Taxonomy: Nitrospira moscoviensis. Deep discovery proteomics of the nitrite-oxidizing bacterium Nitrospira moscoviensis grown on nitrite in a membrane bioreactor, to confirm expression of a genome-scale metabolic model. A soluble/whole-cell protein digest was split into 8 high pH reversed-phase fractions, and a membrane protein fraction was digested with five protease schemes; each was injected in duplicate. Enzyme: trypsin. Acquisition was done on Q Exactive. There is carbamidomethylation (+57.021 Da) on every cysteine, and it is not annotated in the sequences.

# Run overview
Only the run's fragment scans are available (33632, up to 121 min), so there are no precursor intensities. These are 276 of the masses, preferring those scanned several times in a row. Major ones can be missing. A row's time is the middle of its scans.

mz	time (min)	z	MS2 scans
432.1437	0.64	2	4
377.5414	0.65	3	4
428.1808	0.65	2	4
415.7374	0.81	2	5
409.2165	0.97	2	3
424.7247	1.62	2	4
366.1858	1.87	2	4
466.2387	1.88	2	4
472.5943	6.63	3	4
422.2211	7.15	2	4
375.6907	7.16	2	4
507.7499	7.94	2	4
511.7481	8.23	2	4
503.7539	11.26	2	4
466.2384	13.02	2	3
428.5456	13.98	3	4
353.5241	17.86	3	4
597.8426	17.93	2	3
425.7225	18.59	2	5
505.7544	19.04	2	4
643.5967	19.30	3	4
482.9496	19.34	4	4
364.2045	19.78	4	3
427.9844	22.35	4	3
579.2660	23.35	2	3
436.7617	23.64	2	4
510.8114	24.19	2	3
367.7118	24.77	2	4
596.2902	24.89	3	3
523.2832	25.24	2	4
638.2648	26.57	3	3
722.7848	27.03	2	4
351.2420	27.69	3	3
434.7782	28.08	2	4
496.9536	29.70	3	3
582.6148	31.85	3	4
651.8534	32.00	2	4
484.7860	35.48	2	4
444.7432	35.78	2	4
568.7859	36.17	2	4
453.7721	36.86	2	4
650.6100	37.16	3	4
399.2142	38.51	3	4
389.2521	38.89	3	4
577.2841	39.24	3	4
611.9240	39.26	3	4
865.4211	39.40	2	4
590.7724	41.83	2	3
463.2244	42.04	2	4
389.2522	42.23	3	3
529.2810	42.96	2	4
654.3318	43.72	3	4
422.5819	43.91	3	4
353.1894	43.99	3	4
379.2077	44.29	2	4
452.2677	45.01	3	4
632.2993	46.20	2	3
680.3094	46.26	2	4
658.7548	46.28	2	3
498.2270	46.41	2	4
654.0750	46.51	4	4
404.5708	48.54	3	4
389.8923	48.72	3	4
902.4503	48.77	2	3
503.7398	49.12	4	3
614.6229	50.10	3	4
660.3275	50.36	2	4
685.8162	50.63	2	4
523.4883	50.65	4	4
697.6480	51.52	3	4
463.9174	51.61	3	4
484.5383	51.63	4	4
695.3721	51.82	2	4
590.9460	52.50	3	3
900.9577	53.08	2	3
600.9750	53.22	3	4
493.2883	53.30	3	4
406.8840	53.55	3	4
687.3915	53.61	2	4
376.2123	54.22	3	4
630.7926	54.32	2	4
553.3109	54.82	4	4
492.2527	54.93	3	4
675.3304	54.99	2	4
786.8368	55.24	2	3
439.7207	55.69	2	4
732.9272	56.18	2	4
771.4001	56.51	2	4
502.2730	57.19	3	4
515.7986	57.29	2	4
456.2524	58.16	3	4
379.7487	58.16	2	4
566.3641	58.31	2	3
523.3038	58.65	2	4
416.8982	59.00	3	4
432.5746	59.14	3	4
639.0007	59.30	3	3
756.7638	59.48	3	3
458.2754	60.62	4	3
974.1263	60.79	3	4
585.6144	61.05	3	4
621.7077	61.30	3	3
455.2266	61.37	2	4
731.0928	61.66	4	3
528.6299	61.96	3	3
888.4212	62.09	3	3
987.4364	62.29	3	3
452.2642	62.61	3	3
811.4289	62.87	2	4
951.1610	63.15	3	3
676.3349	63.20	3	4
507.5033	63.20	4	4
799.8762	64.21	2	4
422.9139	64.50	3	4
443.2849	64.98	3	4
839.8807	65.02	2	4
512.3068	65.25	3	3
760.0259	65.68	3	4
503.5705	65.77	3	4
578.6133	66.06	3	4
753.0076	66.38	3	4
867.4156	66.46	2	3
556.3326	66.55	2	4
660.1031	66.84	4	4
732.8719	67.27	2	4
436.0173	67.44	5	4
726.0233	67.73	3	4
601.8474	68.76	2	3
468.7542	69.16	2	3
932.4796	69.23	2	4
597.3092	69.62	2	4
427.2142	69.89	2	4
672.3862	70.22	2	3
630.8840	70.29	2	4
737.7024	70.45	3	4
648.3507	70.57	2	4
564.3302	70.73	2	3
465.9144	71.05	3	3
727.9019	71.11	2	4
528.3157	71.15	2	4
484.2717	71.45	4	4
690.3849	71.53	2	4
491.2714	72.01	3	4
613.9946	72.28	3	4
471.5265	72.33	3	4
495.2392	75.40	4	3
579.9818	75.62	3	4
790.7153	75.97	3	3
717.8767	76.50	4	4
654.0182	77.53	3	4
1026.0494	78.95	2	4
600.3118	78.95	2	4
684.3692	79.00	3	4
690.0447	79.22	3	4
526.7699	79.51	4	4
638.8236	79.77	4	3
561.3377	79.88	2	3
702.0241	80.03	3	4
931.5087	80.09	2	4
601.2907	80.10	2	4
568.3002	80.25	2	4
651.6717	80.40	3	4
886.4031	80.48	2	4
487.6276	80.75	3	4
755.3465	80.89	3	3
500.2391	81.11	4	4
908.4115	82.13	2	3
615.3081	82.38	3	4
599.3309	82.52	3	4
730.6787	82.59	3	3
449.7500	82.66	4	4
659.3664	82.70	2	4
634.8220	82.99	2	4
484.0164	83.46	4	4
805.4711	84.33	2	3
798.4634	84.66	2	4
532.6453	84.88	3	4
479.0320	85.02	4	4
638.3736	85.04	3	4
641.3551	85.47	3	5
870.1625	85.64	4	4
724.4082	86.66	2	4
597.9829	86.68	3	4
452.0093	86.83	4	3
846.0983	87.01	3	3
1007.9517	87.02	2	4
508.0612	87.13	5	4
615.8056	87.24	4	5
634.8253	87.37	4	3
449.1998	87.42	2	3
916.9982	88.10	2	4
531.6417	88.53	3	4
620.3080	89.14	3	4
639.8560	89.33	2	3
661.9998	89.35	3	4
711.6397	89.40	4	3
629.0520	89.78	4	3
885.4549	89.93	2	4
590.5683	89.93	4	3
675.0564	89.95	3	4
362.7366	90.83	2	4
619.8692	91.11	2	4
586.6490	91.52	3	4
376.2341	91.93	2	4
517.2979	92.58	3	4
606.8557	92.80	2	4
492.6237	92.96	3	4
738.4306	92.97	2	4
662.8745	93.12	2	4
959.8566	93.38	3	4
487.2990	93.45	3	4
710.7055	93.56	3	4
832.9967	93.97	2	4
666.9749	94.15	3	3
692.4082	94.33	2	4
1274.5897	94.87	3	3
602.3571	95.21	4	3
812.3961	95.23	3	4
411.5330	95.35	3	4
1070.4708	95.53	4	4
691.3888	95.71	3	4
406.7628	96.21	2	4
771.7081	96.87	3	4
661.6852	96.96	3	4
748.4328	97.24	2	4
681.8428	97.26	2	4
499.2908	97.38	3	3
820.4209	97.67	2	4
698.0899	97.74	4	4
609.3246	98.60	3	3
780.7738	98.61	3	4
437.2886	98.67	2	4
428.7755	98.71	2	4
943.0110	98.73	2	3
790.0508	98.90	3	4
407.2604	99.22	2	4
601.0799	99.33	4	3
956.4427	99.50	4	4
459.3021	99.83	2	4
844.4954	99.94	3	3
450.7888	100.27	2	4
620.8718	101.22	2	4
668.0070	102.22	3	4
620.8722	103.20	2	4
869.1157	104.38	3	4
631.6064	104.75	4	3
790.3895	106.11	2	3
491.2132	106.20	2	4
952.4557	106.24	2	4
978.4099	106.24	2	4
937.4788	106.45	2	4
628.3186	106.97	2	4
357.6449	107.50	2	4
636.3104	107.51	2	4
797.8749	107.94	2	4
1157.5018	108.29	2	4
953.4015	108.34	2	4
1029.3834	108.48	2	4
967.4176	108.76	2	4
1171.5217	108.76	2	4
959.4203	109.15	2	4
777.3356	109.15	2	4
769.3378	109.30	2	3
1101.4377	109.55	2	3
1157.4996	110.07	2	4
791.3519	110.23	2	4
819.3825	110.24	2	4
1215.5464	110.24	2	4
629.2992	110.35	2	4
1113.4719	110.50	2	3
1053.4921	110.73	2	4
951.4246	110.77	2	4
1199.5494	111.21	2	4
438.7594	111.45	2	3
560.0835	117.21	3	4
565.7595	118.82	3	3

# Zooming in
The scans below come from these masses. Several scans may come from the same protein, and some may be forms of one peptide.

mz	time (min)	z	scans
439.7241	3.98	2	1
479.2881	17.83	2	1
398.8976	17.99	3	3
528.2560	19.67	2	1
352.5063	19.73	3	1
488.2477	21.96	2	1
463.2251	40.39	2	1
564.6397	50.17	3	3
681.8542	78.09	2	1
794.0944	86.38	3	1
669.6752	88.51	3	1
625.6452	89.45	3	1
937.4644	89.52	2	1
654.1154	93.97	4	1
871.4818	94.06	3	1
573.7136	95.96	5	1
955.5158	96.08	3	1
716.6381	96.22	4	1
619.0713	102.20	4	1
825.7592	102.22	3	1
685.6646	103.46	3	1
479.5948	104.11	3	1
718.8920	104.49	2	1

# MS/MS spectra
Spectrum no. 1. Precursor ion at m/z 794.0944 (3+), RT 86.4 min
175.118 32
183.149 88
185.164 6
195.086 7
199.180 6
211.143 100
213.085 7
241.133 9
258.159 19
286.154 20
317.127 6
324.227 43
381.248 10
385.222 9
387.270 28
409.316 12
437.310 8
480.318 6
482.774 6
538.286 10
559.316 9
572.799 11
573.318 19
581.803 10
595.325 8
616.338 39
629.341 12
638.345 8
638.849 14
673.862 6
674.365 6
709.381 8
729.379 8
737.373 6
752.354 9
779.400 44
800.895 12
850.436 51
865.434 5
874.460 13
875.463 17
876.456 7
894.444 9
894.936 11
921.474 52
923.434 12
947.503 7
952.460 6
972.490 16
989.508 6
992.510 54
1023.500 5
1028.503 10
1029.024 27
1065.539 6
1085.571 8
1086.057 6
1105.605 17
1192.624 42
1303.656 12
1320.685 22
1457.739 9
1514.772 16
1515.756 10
Peaks accounted for: y1 at 175.118; y3 at 387.270; y5 at 559.316; y6 at 616.338; y7 at 779.400; y8 at 850.436; y9 at 921.474; y10 at 992.510; y11 at 1105.605; y12 at 1192.624; y13 at 1320.685; y14 at 1457.739; y14^2 at 729.379; y15 at 1514.772; y17^2 at 894.444; y19^2 at 972.490; y20^2 at 1029.024; y21^2 at 1085.571; b2 at 211.143; b3 at 324.227; b4 at 437.310; b12^2 at 638.345; y13-NH3 at 1303.656; b12-H2O^2 at 629.341; b17-NH3^2 at 874.460; a2 at 183.149; a4 at 409.316; int(GH) at 195.086; int(GVC) at 317.127; int(PLLG) at 381.248; int(PLLGV) at 480.318
Putative peptide: IPLLGVCLGHQSLAAAYGGDVIR, probability 99%
Source protein: Aminodeoxychorismate synthase, subunit II (pabA, A0A0K2GDM0)

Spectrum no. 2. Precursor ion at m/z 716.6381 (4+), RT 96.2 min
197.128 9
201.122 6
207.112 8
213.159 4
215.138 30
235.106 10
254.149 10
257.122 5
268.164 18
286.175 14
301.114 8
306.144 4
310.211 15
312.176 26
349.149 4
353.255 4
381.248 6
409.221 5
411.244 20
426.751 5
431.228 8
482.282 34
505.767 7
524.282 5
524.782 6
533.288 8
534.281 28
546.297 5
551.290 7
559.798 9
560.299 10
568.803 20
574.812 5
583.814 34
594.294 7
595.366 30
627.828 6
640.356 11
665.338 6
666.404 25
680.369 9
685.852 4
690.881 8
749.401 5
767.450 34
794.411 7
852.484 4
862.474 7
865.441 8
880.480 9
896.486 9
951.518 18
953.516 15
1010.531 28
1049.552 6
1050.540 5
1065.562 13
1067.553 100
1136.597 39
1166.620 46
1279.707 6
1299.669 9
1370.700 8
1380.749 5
Peaks accounted for: y2 at 312.176; y3 at 411.244; y4 at 482.282; y5 at 595.366; y6 at 666.404; y7 at 767.450; y8 at 896.486; y9 at 953.516; y10 at 1010.531; y10^2 at 505.767; y11 at 1067.553; y11^2 at 534.281; y12 at 1166.620; y12^2 at 583.814; y13 at 1279.707; y13^2 at 640.356; y14 at 1380.749; y14^2 at 690.881; b7 at 680.369; b9 at 880.480; b10 at 951.518; b11 at 1065.562; b11^2 at 533.288; b12 at 1136.597; b12^2 at 568.803; b13 at 1299.669; b14 at 1370.700; b14^2 at 685.852; y11-H2O at 1049.552; y11-NH3 at 1050.540; y12-H2O^2 at 574.812; b3-H2O at 254.149; b8-H2O at 749.401; b9-H2O at 862.474; b11-H2O^2 at 524.282; b12-H2O^2 at 559.798; a9 at 852.484; int(TL-H2O) at 197.128; int(LS) at 201.122; int(AY-CO) at 207.112; int(IV) at 213.159; int(TL) at 215.138; int(AY) at 235.106; int(ANA) at 257.122; int(ALT-H2O) at 268.164; int(ALT) at 286.175; int(GGGE) at 301.114; int(AYA) at 306.144; int(NAY) at 349.149; b11-H2O^2 13C at 524.782; b12-H2O^2 13C at 560.299
Putative peptide: GTLSIAHSIANAYALTIVGGGETALAVHR, probability 99%
Source protein: Phosphoglycerate kinase (pgk, A0A0K2G913)

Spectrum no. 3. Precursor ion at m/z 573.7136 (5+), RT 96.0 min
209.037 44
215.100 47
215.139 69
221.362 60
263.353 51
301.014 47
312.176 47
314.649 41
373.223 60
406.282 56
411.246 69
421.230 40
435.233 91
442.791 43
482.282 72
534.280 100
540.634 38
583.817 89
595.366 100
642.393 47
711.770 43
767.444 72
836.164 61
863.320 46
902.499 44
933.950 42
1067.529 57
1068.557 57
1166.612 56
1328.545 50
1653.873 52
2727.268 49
Peaks accounted for: y2 at 312.176; y3 at 411.246; y4 at 482.282; y5 at 595.366; y7 at 767.444; y11^2 at 534.280; y12 at 1166.612; y12^2 at 583.817; y27^3 at 902.499
Putative peptide: GTLSIAHSIANAYALTIVGGGETALAVHR at M+1, probability 90%
Source protein: Phosphoglycerate kinase (pgk, A0A0K2G913)

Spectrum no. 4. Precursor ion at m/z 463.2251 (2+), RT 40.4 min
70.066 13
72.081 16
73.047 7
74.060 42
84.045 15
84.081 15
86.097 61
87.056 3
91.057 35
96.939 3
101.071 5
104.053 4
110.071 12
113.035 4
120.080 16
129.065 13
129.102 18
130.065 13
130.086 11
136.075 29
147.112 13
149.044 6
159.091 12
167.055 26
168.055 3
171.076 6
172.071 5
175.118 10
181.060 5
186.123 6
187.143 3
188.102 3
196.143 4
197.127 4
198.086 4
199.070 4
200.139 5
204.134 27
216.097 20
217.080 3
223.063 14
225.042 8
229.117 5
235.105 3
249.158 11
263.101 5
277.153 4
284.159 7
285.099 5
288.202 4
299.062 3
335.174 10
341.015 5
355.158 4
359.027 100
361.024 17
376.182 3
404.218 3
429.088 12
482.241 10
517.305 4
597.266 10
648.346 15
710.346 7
Peaks accounted for: y1 at 147.112; y2 at 204.134; y3 at 335.174; y4 at 482.241; y5 at 597.266; y6 at 710.346; b2 at 216.097; y1-H2O at 129.102; y1-NH3 at 130.086; y2-H2O at 186.123; b2-H2O at 198.086; b2-NH3 at 199.070; a1 at 74.060; a2 at 188.102; int(IDF) at 376.182; Imm-K-NH3 at 84.081; Imm-L/I at 86.097; Imm-N at 87.056; Imm-M at 104.053; Imm-F at 120.080
Putative peptide: TNIDFMGK, probability 99%
Source protein: Protein-export membrane protein SecF (secF, A0A0K2GGR1)

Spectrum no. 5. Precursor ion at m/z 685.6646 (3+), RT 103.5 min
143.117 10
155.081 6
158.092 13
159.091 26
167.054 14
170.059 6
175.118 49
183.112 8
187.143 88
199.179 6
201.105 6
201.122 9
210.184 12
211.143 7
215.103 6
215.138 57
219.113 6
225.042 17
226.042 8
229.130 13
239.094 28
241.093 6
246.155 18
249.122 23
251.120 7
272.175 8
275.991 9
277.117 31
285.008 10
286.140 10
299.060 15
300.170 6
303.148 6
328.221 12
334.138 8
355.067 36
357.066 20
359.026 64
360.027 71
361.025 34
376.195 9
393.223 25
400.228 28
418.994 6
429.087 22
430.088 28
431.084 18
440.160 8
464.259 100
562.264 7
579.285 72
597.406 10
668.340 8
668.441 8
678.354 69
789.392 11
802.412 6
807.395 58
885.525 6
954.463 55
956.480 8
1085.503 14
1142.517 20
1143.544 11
Peaks accounted for: y1 at 175.118; y2 at 246.155; y3 at 393.223; y4 at 464.259; y5 at 579.285; y6 at 678.354; y7 at 807.395; y8 at 954.463; y9 at 1085.503; y10 at 1142.517; b2 at 215.138; b3 at 328.221; y1-NH3 at 158.092; y2-NH3 at 229.130; y3-NH3 at 376.195; y5-NH3 at 562.264; y7-H2O at 789.392; b6-NH3 at 668.340; a2 at 187.143; int(GP) at 155.081; int(VD) at 215.103; int(AF) at 219.113; int(FE-CO) at 249.122; int(LW-CO) at 272.175; int(FE) at 277.117; int(VDA) at 286.140; int(LW) at 300.170; int(DAF) at 334.138; Imm-W at 159.091
Putative peptide: TILWNGPMGMFEVDAFAR, probability 99%
Source protein: Phosphoglycerate kinase (pgk, A0A0K2G913)

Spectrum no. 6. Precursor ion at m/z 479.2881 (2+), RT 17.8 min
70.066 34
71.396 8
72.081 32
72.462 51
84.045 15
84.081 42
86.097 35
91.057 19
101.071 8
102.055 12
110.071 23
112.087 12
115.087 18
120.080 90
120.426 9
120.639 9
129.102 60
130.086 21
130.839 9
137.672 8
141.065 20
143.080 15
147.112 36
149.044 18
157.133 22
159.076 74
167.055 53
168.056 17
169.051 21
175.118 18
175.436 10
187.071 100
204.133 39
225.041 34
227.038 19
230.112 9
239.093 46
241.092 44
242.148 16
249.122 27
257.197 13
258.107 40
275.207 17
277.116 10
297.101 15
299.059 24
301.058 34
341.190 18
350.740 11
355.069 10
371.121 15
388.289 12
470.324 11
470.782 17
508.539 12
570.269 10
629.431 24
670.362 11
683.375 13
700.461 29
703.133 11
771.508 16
Peaks accounted for: y1 at 147.112; y2 at 275.207; y3 at 388.289; y6 at 629.431; y7 at 700.461; y7^2 at 350.740; y8 at 771.508; b2 at 187.071; b3 at 258.107; b8 at 683.375; y1-H2O at 129.102; y1-NH3 at 130.086; y2-H2O at 257.197; a2 at 159.076; a3 at 230.112; precursor-NH3^2 at 470.782; int(GAL) at 242.148; Imm-K-NH3 at 84.081; Imm-L/I at 86.097
Putative peptide: DAAAGALLKK, probability 99%
Source protein: Phosphoglycerate kinase (pgk, A0A0K2G913)

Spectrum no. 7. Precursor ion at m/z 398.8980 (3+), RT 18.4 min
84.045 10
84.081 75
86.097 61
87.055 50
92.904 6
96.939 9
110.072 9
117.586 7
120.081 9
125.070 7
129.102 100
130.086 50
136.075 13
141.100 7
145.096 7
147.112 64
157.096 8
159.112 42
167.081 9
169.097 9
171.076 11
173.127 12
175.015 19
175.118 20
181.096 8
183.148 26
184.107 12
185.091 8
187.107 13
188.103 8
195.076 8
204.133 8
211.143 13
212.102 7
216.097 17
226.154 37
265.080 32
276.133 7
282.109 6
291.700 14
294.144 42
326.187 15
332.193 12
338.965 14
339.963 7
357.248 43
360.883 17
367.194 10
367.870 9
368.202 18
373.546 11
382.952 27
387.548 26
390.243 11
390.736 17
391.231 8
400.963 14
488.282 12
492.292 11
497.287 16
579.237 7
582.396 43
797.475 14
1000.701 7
Peaks accounted for: y1 at 147.112; y3 at 357.248; y5 at 582.396; y5^2 at 291.700; y7 at 797.475; y9^2 at 492.292; y10^3 at 360.883; b2 at 212.102; y1-H2O at 129.102; y1-NH3 at 130.086; y7-H2O^2 at 390.243; y7-NH3^2 at 390.736; b2-NH3 at 195.076; b3-NH3 at 282.109; a1 at 87.055; a2 at 184.107; Imm-K-NH3 at 84.081; Imm-L/I at 86.097
Putative peptide: NPSVNTPKPIK, probability 99%
Source protein: Putative Monoheme cytochrome c (NITMOv2_0733, A0A0K2G8I5)

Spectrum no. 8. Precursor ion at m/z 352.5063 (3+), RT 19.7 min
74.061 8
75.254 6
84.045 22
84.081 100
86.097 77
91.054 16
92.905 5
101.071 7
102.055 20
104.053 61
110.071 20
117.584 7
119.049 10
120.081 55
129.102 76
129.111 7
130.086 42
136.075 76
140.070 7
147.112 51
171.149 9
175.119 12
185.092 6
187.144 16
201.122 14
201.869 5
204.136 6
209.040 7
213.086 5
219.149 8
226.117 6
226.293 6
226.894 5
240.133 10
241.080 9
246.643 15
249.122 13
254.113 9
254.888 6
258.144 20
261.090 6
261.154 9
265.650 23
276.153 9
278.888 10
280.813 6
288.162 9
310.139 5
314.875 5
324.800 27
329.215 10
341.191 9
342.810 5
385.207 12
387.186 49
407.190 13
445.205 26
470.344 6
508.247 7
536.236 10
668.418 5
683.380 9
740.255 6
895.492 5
Peaks accounted for: y1 at 147.112; y1^2 at 74.061; y2 at 276.153; y4 at 536.236; b3 at 407.190; y1-H2O at 129.102; y1-NH3 at 130.086; y2-H2O at 258.144; y3-H2O at 387.186; Imm-E-H2O at 84.045; Imm-K-NH3 at 84.081; Imm-L/I at 86.097; Imm-E at 102.055; Imm-M at 104.053; Imm-Y at 136.075
Putative peptide: YKDLMEEK, probability 95%
Source protein: Putative Monoheme cytochrome c (NITMOv2_0733, A0A0K2G8I5)

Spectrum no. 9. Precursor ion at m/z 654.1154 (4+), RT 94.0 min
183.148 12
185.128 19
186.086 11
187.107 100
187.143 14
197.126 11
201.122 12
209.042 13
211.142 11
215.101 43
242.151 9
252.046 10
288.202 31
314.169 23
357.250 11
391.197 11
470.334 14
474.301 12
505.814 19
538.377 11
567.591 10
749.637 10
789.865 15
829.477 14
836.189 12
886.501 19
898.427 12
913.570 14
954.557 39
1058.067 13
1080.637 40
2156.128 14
Peaks accounted for: y3 at 357.250; y10 at 1080.637; y15^2 at 829.477; y19^2 at 1058.067; b2 at 215.101; b3 at 314.169; a2 at 187.107
Putative peptide: DVVALASWLSTFKNPSVNTPKPIK at M+1, probability 90%
Source protein: Putative Monoheme cytochrome c (NITMOv2_0733, A0A0K2G8I5)

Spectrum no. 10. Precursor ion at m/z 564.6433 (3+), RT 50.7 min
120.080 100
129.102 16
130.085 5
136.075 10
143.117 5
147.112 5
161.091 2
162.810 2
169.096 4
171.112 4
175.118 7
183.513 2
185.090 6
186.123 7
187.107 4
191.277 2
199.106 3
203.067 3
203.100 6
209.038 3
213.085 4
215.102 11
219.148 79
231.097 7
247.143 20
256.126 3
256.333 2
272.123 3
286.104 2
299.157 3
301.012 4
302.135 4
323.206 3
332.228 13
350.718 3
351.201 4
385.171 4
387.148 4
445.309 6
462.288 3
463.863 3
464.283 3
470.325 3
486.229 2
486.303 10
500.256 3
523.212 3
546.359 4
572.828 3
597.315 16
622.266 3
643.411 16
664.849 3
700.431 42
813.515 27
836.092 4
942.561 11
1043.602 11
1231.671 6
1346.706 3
Peaks accounted for: y1 at 147.112; y3 at 332.228; y4 at 445.309; y5 at 546.359; y6 at 643.411; y7 at 700.431; y7^2 at 350.718; y8 at 813.515; y9 at 942.561; y10 at 1043.602; y11^2 at 572.828; y12 at 1231.671; y13 at 1346.706; b2 at 247.143; y1-H2O at 129.102; y1-NH3 at 130.085; y13-H2O^2 at 664.849; a2 at 219.148; int(IG-CO) at 143.117; int(IG) at 171.112; int(TT-H2O) at 185.090; int(GK) at 186.123; int(VD-CO) at 187.107; int(PT) at 199.106; int(DS) at 203.067; int(TT) at 203.100; int(TE-H2O) at 213.085; int(VD) at 215.102; int(TE) at 231.097; int(GPT) at 256.126; int(VDS) at 302.135; Imm-F at 120.080
Putative peptide: FVVDSTTEIGPTIGKK, probability 99%
Source protein: Protein-export membrane protein SecF (secF, A0A0K2GGR1)

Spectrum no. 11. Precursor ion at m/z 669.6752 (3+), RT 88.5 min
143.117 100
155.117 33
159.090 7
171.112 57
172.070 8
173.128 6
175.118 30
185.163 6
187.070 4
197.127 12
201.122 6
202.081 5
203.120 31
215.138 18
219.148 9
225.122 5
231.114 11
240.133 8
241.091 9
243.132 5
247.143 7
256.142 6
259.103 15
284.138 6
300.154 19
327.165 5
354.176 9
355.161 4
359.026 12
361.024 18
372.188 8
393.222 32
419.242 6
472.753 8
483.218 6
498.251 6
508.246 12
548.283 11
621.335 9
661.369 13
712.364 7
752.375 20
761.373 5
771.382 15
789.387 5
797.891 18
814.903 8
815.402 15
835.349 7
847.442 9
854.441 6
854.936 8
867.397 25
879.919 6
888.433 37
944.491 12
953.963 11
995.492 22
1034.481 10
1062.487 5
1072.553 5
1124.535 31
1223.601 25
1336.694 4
Peaks accounted for: y1 at 175.118; y3 at 393.222; y4 at 508.246; y5 at 621.335; y6 at 752.375; y7 at 867.397; y8 at 995.492; y8^2 at 498.251; y9 at 1124.535; y10 at 1223.601; y11 at 1336.694; y12^2 at 712.364; y14^2 at 797.891; y15^2 at 854.441; b2 at 171.112; b3 at 300.154; y14-NH3^2 at 789.387; a2 at 143.117; int(GN) at 172.070; int(SL-CO) at 173.128; int(SL) at 201.122; int(NS) at 202.081; int(LE-CO) at 215.138; int(LE-H2O) at 225.122; int(GNS-H2O) at 241.091; int(LE) at 243.132; int(GNS) at 259.103; int(IGNS) at 372.188; y15^2 13C at 854.936
Putative peptide: GLEIGNSLVEKDMLDFAR, probability 99%
Source protein: Phosphoglycerate kinase (pgk, A0A0K2G913)

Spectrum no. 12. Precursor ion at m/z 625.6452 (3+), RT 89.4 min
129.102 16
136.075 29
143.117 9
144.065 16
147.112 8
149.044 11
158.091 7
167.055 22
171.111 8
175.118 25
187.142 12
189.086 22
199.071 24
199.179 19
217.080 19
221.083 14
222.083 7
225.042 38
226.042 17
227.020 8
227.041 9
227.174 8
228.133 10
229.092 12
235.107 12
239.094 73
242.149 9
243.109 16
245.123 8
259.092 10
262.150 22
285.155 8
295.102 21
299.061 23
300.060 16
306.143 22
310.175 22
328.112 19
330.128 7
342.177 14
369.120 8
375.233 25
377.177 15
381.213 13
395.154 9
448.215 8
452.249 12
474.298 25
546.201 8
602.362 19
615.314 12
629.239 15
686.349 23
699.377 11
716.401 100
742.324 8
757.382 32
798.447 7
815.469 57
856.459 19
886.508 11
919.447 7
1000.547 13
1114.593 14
Peaks accounted for: y1 at 175.118; y2 at 262.150; y3 at 375.233; y4 at 474.298; y5 at 602.362; y6 at 716.401; y7 at 815.469; y8 at 886.508; y9 at 1000.547; y10 at 1114.593; b2 at 217.080; b5 at 546.201; y1-NH3 at 158.091; y2-NH3 at 245.123; y6-NH3 at 699.377; y7-NH3 at 798.447; b2-H2O at 199.071; b3-H2O at 328.112; b6-H2O at 629.239; b7-H2O at 742.324; a2 at 189.086; int(AV-CO) at 143.117; int(AV) at 171.111; int(IN) at 228.133; int(NN) at 229.092; int(NQ) at 243.109; int(EE) at 259.092; int(NAV) at 285.155; int(EEA) at 330.128; int(INN) at 342.177
Putative peptide: DTEEATINNAVNQVLSR at M+1, probability 99%
Source protein: Protein-export membrane protein SecF (secF, A0A0K2GGR1)

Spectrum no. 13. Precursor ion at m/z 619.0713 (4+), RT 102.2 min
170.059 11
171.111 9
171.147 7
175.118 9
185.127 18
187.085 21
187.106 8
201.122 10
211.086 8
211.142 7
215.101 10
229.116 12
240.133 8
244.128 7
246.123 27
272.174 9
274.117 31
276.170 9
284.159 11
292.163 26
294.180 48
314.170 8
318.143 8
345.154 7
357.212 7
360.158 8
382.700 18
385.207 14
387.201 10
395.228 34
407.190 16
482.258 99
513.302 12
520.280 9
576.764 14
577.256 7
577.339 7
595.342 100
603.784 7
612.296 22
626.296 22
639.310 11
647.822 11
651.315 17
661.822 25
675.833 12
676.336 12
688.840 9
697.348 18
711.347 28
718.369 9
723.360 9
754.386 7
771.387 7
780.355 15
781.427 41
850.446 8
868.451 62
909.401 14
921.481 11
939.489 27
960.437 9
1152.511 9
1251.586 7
Peaks accounted for: y2 at 294.180; y3 at 395.228; y4 at 482.258; y5 at 595.342; y6 at 781.427; y7 at 868.451; y8 at 939.489; b2 at 292.163; b3 at 407.190; b4 at 520.280; b5 at 651.315; b6 at 780.355; b7 at 909.401; b9 at 1152.511; b9^2 at 576.764; b10 at 1251.586; b10^2 at 626.296; b11^2 at 675.833; b12^2 at 711.347; y2-H2O at 276.170; y5-H2O at 577.339; y6-NH3^2 at 382.700; y7-H2O at 850.446; y8-H2O at 921.481; int(VA) at 171.111; int(AL) at 185.127; int(DV-CO) at 187.106; int(LS) at 201.122; int(DV) at 215.101; int(DL) at 229.116; int(KD) at 244.128; int(SW-CO) at 246.123; int(SW) at 274.117; int(DVV) at 314.170; int(ASW) at 345.154; int(KDL) at 357.212; int(DLM) at 360.158; int(DVVA) at 385.207; int(SWL) at 387.201; b11^2 13C at 676.336
Putative peptide: YKDLMEEKDVVALASWLSTFK, probability 99%
Source protein: Putative Monoheme cytochrome c (NITMOv2_0733, A0A0K2G8I5)

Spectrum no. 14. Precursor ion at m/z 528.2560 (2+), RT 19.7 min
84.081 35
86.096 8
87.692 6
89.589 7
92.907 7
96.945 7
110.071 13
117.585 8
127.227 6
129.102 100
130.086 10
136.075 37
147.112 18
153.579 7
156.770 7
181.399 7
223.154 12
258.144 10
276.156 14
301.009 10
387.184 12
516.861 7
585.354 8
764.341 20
Peaks accounted for: y1 at 147.112; y2 at 276.156; y6 at 764.341; y1-H2O at 129.102; y1-NH3 at 130.086; y2-H2O at 258.144; y3-H2O at 387.184; Imm-K-NH3 at 84.081; Imm-L/I at 86.096; Imm-Y at 136.075
Putative peptide: YKDLMEEK, probability 90%
Source protein: Putative Monoheme cytochrome c (NITMOv2_0733, A0A0K2G8I5)

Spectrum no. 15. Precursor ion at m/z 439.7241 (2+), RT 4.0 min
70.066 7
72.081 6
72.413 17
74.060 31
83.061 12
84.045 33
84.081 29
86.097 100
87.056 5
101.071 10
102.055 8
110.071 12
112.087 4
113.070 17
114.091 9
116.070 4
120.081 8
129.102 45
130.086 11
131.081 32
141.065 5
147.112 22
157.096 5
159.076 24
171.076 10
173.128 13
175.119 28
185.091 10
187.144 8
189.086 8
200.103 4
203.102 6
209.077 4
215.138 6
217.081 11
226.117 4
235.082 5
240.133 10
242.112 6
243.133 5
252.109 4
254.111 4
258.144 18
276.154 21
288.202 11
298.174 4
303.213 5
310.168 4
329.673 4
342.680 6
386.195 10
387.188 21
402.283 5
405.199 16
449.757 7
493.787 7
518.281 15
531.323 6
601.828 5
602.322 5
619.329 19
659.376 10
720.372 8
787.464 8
Peaks accounted for: y1 at 147.112; y2 at 276.154; y3 at 405.199; y4 at 518.281; y5 at 619.329; y5^2 at 310.168; y6 at 720.372; b2 at 159.076; y1-H2O at 129.102; y1-NH3 at 130.086; y2-H2O at 258.144; y3-H2O at 387.188; b2-H2O at 141.065; b3-H2O at 242.112; a2 at 131.081; Imm-T at 74.060; Imm-E-H2O at 84.045; Imm-K-NH3 at 84.081; Imm-L/I at 86.097; Imm-E at 102.055
Putative peptide: ASTTIEEK, probability 99%
Source protein: Protein-export membrane protein SecF (secF, A0A0K2GGR1)

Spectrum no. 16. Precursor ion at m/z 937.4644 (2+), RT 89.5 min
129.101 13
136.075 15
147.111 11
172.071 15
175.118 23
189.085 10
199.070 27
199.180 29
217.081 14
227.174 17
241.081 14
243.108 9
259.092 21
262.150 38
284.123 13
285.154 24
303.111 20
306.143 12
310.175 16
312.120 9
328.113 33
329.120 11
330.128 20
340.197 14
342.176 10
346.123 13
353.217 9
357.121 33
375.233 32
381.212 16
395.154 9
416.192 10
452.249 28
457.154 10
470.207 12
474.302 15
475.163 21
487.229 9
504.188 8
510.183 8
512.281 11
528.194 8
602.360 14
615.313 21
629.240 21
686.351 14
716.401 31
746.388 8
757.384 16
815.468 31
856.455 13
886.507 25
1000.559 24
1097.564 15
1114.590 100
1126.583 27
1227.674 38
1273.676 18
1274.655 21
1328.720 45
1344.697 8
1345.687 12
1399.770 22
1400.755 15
Peaks accounted for: y1 at 175.118; y2 at 262.150; y3 at 375.233; y4 at 474.302; y5 at 602.360; y6 at 716.401; y7 at 815.468; y8 at 886.507; y10 at 1114.590; y11 at 1227.674; y12 at 1328.720; y13 at 1399.770; b2 at 217.081; b3 at 346.123; b4 at 475.163; y10-NH3 at 1097.564; b2-H2O at 199.070; b3-H2O at 328.113; b4-H2O at 457.154; b5-H2O at 528.194; b6-H2O at 629.240; a2 at 189.085; int(EE-H2O) at 241.081; int(NQ) at 243.108; int(EE) at 259.092; int(NAV) at 285.154; int(EEA-H2O) at 312.120; int(EEA) at 330.128; int(INN) at 342.176
Putative peptide: DTEEATINNAVNQVLSR, probability 99%
Source protein: Protein-export membrane protein SecF (secF, A0A0K2GGR1)
Probably mixed in: ILGNMAFGGGVVAAYAAYK/2 at m/z 936.98, with y1 at 147.111; b2 at 227.174; y2 at 310.175; y3 at 381.212; y4 at 452.249; y5 at 615.313; y6 at 686.351; y7 at 757.384; y8 at 856.455; y12 at 1126.583

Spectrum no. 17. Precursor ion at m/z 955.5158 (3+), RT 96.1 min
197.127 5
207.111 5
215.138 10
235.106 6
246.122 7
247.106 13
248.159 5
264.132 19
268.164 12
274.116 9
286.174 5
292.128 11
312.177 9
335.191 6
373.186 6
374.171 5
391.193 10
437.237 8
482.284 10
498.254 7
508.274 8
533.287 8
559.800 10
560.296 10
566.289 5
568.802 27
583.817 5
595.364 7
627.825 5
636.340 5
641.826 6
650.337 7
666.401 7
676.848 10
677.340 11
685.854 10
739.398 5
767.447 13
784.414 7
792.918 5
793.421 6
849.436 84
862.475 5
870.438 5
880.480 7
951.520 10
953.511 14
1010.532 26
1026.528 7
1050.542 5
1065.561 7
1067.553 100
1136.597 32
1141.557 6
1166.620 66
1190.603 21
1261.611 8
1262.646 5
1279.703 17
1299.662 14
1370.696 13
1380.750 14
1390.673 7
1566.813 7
Peaks accounted for: y2 at 312.177; y4 at 482.284; y5 at 595.364; y6 at 666.401; y7 at 767.447; y9 at 953.511; y10 at 1010.532; y11 at 1067.553; y12 at 1166.620; y12^2 at 583.817; y13 at 1279.703; y14 at 1380.750; b9 at 880.480; b10 at 951.520; b11 at 1065.561; b11^2 at 533.287; b12 at 1136.597; b12^2 at 568.802; b13 at 1299.662; b13^2 at 650.337; b14 at 1370.696; b14^2 at 685.854; b16^2 at 792.918; b9-H2O at 862.475; b12-H2O^2 at 559.800; b13-NH3^2 at 641.826; b14-H2O^2 at 676.848; b14-NH3^2 at 677.340; b16-H2O at 1566.813; int(TL-H2O) at 197.127; int(AY-CO) at 207.111; int(TL) at 215.138; int(AY) at 235.106; int(ALT-H2O) at 268.164; int(ALT) at 286.174; b12-H2O^2 13C at 560.296; b16^2 13C at 793.421
Putative peptide: GTLSIAHSIANAYALTIVGGGETALAVHR at M+1, probability 99%
Source protein: Phosphoglycerate kinase (pgk, A0A0K2G913)

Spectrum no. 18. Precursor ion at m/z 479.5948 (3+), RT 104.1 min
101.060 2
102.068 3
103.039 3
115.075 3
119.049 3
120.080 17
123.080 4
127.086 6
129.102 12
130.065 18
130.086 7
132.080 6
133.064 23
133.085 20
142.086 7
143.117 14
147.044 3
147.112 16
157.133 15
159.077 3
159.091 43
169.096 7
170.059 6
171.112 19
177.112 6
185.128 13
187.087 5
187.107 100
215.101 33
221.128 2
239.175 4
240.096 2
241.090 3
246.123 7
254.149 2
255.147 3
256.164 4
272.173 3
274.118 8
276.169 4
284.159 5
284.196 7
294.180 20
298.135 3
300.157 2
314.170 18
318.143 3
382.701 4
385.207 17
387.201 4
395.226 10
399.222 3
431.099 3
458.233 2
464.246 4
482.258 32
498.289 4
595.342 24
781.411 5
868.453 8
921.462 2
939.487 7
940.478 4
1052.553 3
Compared with scan 13, this peptide measures about 1036.49 Da lighter. The peaks in common include scan 13's y2, y3, y4, y5, y7 and y8.
Peaks accounted for: y1 at 147.112; y2 at 294.180; y3 at 395.226; y4 at 482.258; y5 at 595.342; y7 at 868.453; y8 at 939.487; b2 at 215.101; b3 at 314.170; b4 at 385.207; b5 at 498.289; y1-H2O at 129.102; y1-NH3 at 130.086; y2-H2O at 276.169; y4-H2O at 464.246; y6-NH3^2 at 382.701; a2 at 187.107; int(VA-CO) at 143.117; int(AL-CO) at 157.133; int(AS) at 159.077; int(VA) at 171.112; int(AL) at 185.128; int(SW-CO) at 246.123; int(ALA) at 256.164; int(SW) at 274.118; int(VAL) at 284.196; int(SWL) at 387.201; Imm-F at 120.080; Imm-W at 159.091
Putative peptide: DVVALASWLSTFK, probability 99%
Source protein: Putative Monoheme cytochrome c (NITMOv2_0733, A0A0K2G8I5)

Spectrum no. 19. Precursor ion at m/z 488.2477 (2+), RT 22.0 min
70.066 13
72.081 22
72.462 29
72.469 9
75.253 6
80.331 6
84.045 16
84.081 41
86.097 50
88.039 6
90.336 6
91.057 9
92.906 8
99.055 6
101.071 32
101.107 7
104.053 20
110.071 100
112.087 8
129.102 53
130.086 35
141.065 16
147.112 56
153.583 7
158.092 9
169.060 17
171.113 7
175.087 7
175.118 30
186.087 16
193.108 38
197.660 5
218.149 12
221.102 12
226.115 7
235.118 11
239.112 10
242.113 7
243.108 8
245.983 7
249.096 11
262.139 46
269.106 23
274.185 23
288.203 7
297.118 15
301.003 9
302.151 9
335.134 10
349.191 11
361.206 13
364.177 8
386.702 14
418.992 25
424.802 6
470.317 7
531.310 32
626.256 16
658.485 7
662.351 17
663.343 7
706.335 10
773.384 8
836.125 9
Peaks accounted for: y1 at 147.112; y2 at 262.139; y3 at 361.206; y5 at 531.310; y6 at 662.351; b2 at 186.087; y1-H2O at 129.102; y1-NH3 at 130.086; y7-NH3 at 773.384; y7-H2O^2 at 386.702; b2-NH3 at 169.060; b3-NH3 at 297.118; a2 at 158.092; int(MGL) at 302.151; Imm-V at 72.081; Imm-Q-NH3 at 84.045; Imm-K-NH3 at 84.081; Imm-L/I at 86.097; Imm-D at 88.039; Imm-Q at 101.071; Imm-K at 101.107; Imm-M at 104.053
Putative peptide: ANQMGLVDK, probability 99%
Source protein: Transcription termination/antitermination protein NusG (nusG, A0A0K2G9J3)

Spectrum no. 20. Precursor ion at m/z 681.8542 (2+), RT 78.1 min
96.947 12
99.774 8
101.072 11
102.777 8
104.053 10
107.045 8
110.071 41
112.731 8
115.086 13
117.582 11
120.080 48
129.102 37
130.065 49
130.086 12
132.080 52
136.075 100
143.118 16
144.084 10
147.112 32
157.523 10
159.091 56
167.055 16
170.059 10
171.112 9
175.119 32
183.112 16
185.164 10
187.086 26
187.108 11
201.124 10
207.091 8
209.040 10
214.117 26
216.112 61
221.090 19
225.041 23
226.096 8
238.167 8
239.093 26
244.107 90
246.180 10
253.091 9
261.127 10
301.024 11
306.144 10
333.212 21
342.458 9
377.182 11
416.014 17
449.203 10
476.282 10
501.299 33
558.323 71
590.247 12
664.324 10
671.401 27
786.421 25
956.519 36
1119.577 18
Peaks accounted for: y1 at 147.112; y2 at 246.180; y3 at 333.212; y5 at 501.299; y6 at 558.323; y7 at 671.401; y8 at 786.421; b2 at 244.107; y1-H2O at 129.102; y1-NH3 at 130.086; b2-H2O at 226.096; a2 at 216.112; int(GL-CO) at 143.118; int(GL) at 171.112; int(SV) at 187.108; int(YG) at 221.090; int(YGLD) at 449.203; Imm-Y at 136.075; Imm-W at 159.091
Putative peptide: GWYGLDIGPASVK, probability 99%
Source protein: Phosphoglycerate kinase (pgk, A0A0K2G913)

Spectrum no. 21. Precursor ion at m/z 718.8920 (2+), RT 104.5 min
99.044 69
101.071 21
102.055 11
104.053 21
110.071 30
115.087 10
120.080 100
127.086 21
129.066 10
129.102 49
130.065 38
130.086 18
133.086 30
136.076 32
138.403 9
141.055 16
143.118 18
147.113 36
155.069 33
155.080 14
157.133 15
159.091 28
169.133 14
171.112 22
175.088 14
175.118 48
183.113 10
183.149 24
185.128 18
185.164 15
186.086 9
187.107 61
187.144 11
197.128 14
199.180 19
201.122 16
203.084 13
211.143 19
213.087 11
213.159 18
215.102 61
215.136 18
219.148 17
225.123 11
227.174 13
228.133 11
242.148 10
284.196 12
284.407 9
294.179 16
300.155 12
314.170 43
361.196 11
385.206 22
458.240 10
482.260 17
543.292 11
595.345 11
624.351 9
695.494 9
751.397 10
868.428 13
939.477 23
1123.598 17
Same neutral mass as scan 18, at another charge and at about the same time. The peaks in common include that scan's b2, b3, b4, y1, y2, y4, y5 and y8.
Peaks accounted for: y1 at 147.113; y2 at 294.179; y4 at 482.260; y5 at 595.345; y8 at 939.477; y10 at 1123.598; b2 at 215.102; b3 at 314.170; b4 at 385.206; y1-H2O at 129.102; y1-NH3 at 130.086; a2 at 187.107; int(VAL) at 284.196; int(LASW) at 458.240; Imm-F at 120.080; Imm-W at 159.091
Putative peptide: DVVALASWLSTFK, probability 99%
Source protein: Putative Monoheme cytochrome c (NITMOv2_0733, A0A0K2G8I5)

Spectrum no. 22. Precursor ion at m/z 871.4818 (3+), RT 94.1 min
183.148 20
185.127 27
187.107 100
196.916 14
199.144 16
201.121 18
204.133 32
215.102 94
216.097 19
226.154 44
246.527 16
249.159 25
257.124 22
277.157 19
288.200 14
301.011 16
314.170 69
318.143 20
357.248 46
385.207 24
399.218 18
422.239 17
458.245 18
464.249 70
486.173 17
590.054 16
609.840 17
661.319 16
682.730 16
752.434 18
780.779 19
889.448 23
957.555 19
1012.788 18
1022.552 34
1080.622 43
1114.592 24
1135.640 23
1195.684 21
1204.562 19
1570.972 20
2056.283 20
Against scan 21, the neutral mass is about 1175.65 Da heavier. Shared peaks include scan 21's b2, b3 and b4.
Peaks accounted for: y3 at 357.248; y18^2 at 1022.552; b2 at 215.102; b3 at 314.170; b4 at 385.207; a2 at 187.107; int(STFK) at 464.249
Putative peptide: DVVALASWLSTFKNPSVNTPKPIK, probability 90%
Source protein: Putative Monoheme cytochrome c (NITMOv2_0733, A0A0K2G8I5)

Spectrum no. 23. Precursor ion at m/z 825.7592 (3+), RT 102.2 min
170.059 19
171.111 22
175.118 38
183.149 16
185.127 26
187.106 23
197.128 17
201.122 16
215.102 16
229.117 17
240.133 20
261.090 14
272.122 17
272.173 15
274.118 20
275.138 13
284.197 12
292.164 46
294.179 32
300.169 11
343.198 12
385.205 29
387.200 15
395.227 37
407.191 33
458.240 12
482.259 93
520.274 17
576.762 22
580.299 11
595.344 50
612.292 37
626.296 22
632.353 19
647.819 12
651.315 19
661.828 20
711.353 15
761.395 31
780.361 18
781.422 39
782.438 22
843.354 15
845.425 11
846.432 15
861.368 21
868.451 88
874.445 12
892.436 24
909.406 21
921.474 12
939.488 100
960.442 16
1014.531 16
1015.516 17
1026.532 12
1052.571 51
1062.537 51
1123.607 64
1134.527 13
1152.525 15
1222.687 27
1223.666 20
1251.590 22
Peaks accounted for: y2 at 294.179; y3 at 395.227; y4 at 482.259; y5 at 595.344; y6 at 781.422; y7 at 868.451; y8 at 939.488; y9 at 1052.571; y10 at 1123.607; y11 at 1222.687; b2 at 292.164; b3 at 407.191; b4 at 520.274; b5 at 651.315; b6 at 780.361; b7 at 909.406; b9 at 1152.525; b9^2 at 576.762; b10 at 1251.590; b10^2 at 626.296; b12^2 at 711.353; y8-H2O at 921.474; b2-NH3 at 275.138; int(VA) at 171.111; int(AL) at 185.127; int(DV-CO) at 187.106; int(LS) at 201.122; int(DV) at 215.102; int(DL) at 229.117; int(ME) at 261.090; int(WL-CO) at 272.173; int(SW) at 274.118; int(VAL) at 284.197; int(WL) at 300.169; int(KDV) at 343.198; int(DVVA) at 385.205; int(SWL) at 387.200; int(LASW) at 458.240
Putative peptide: YKDLMEEKDVVALASWLSTFK at M+2, probability 99%
Source protein: Putative Monoheme cytochrome c (NITMOv2_0733, A0A0K2G8I5)

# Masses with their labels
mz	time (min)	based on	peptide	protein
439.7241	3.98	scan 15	ASTTIEEK	secF
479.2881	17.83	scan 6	DAAAGALLKK	pgk
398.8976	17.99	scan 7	NPSVNTPKPIK	Putative Monoheme cytochrome c (A0A0K2G8I5)
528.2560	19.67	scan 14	YKDLMEEK	Putative Monoheme cytochrome c (A0A0K2G8I5)
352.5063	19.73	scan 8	YKDLMEEK	Putative Monoheme cytochrome c (A0A0K2G8I5)
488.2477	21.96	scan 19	ANQMGLVDK	nusG
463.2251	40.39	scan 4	TNIDFMGK	secF
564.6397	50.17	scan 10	FVVDSTTEIGPTIGKK	secF
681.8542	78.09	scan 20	GWYGLDIGPASVK	pgk
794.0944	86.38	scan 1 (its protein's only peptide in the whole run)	IPLLGVCLGHQSLAAAYGGDVIR	pabA (rests on one peptide)
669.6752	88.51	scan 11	GLEIGNSLVEKDMLDFAR	pgk
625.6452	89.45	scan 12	DTEEATINNAVNQVLSR at M+1	secF
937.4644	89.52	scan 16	DTEEATINNAVNQVLSR	secF
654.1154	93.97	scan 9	DVVALASWLSTFKNPSVNTPKPIK at M+1	Putative Monoheme cytochrome c (A0A0K2G8I5)
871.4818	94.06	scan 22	DVVALASWLSTFKNPSVNTPKPIK	Putative Monoheme cytochrome c (A0A0K2G8I5)
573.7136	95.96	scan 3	GTLSIAHSIANAYALTIVGGGETALAVHR at M+1	pgk
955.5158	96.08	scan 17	GTLSIAHSIANAYALTIVGGGETALAVHR at M+1	pgk
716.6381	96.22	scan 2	GTLSIAHSIANAYALTIVGGGETALAVHR	pgk
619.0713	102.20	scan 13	YKDLMEEKDVVALASWLSTFK	Putative Monoheme cytochrome c (A0A0K2G8I5)
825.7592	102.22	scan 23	YKDLMEEKDVVALASWLSTFK at M+2	Putative Monoheme cytochrome c (A0A0K2G8I5)
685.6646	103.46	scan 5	TILWNGPMGMFEVDAFAR	pgk
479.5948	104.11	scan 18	DVVALASWLSTFK	Putative Monoheme cytochrome c (A0A0K2G8I5)
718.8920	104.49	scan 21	DVVALASWLSTFK	Putative Monoheme cytochrome c (A0A0K2G8I5)

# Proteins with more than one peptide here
- Scans 2, 3, 5, 6, 11, 17 and 20: 5 peptides of Phosphoglycerate kinase (pgk, A0A0K2G913). These scans cover residues 168-177, 234-251, 293-305 and 316-362 of its 399 residues.
- Scans 4, 10, 12, 15 and 16: 4 peptides of Protein-export membrane protein SecF (secF, A0A0K2GGR1). These scans cover residues 8-15, 96-103, 121-136 and 226-242 of its 305 residues.
- Scans 7, 8, 9, 13, 14, 18, 21, 22 and 23: 5 peptides of Putative Monoheme cytochrome c (NITMOv2_0733, A0A0K2G8I5). These scans cover residues 235-266 of its 268 residues.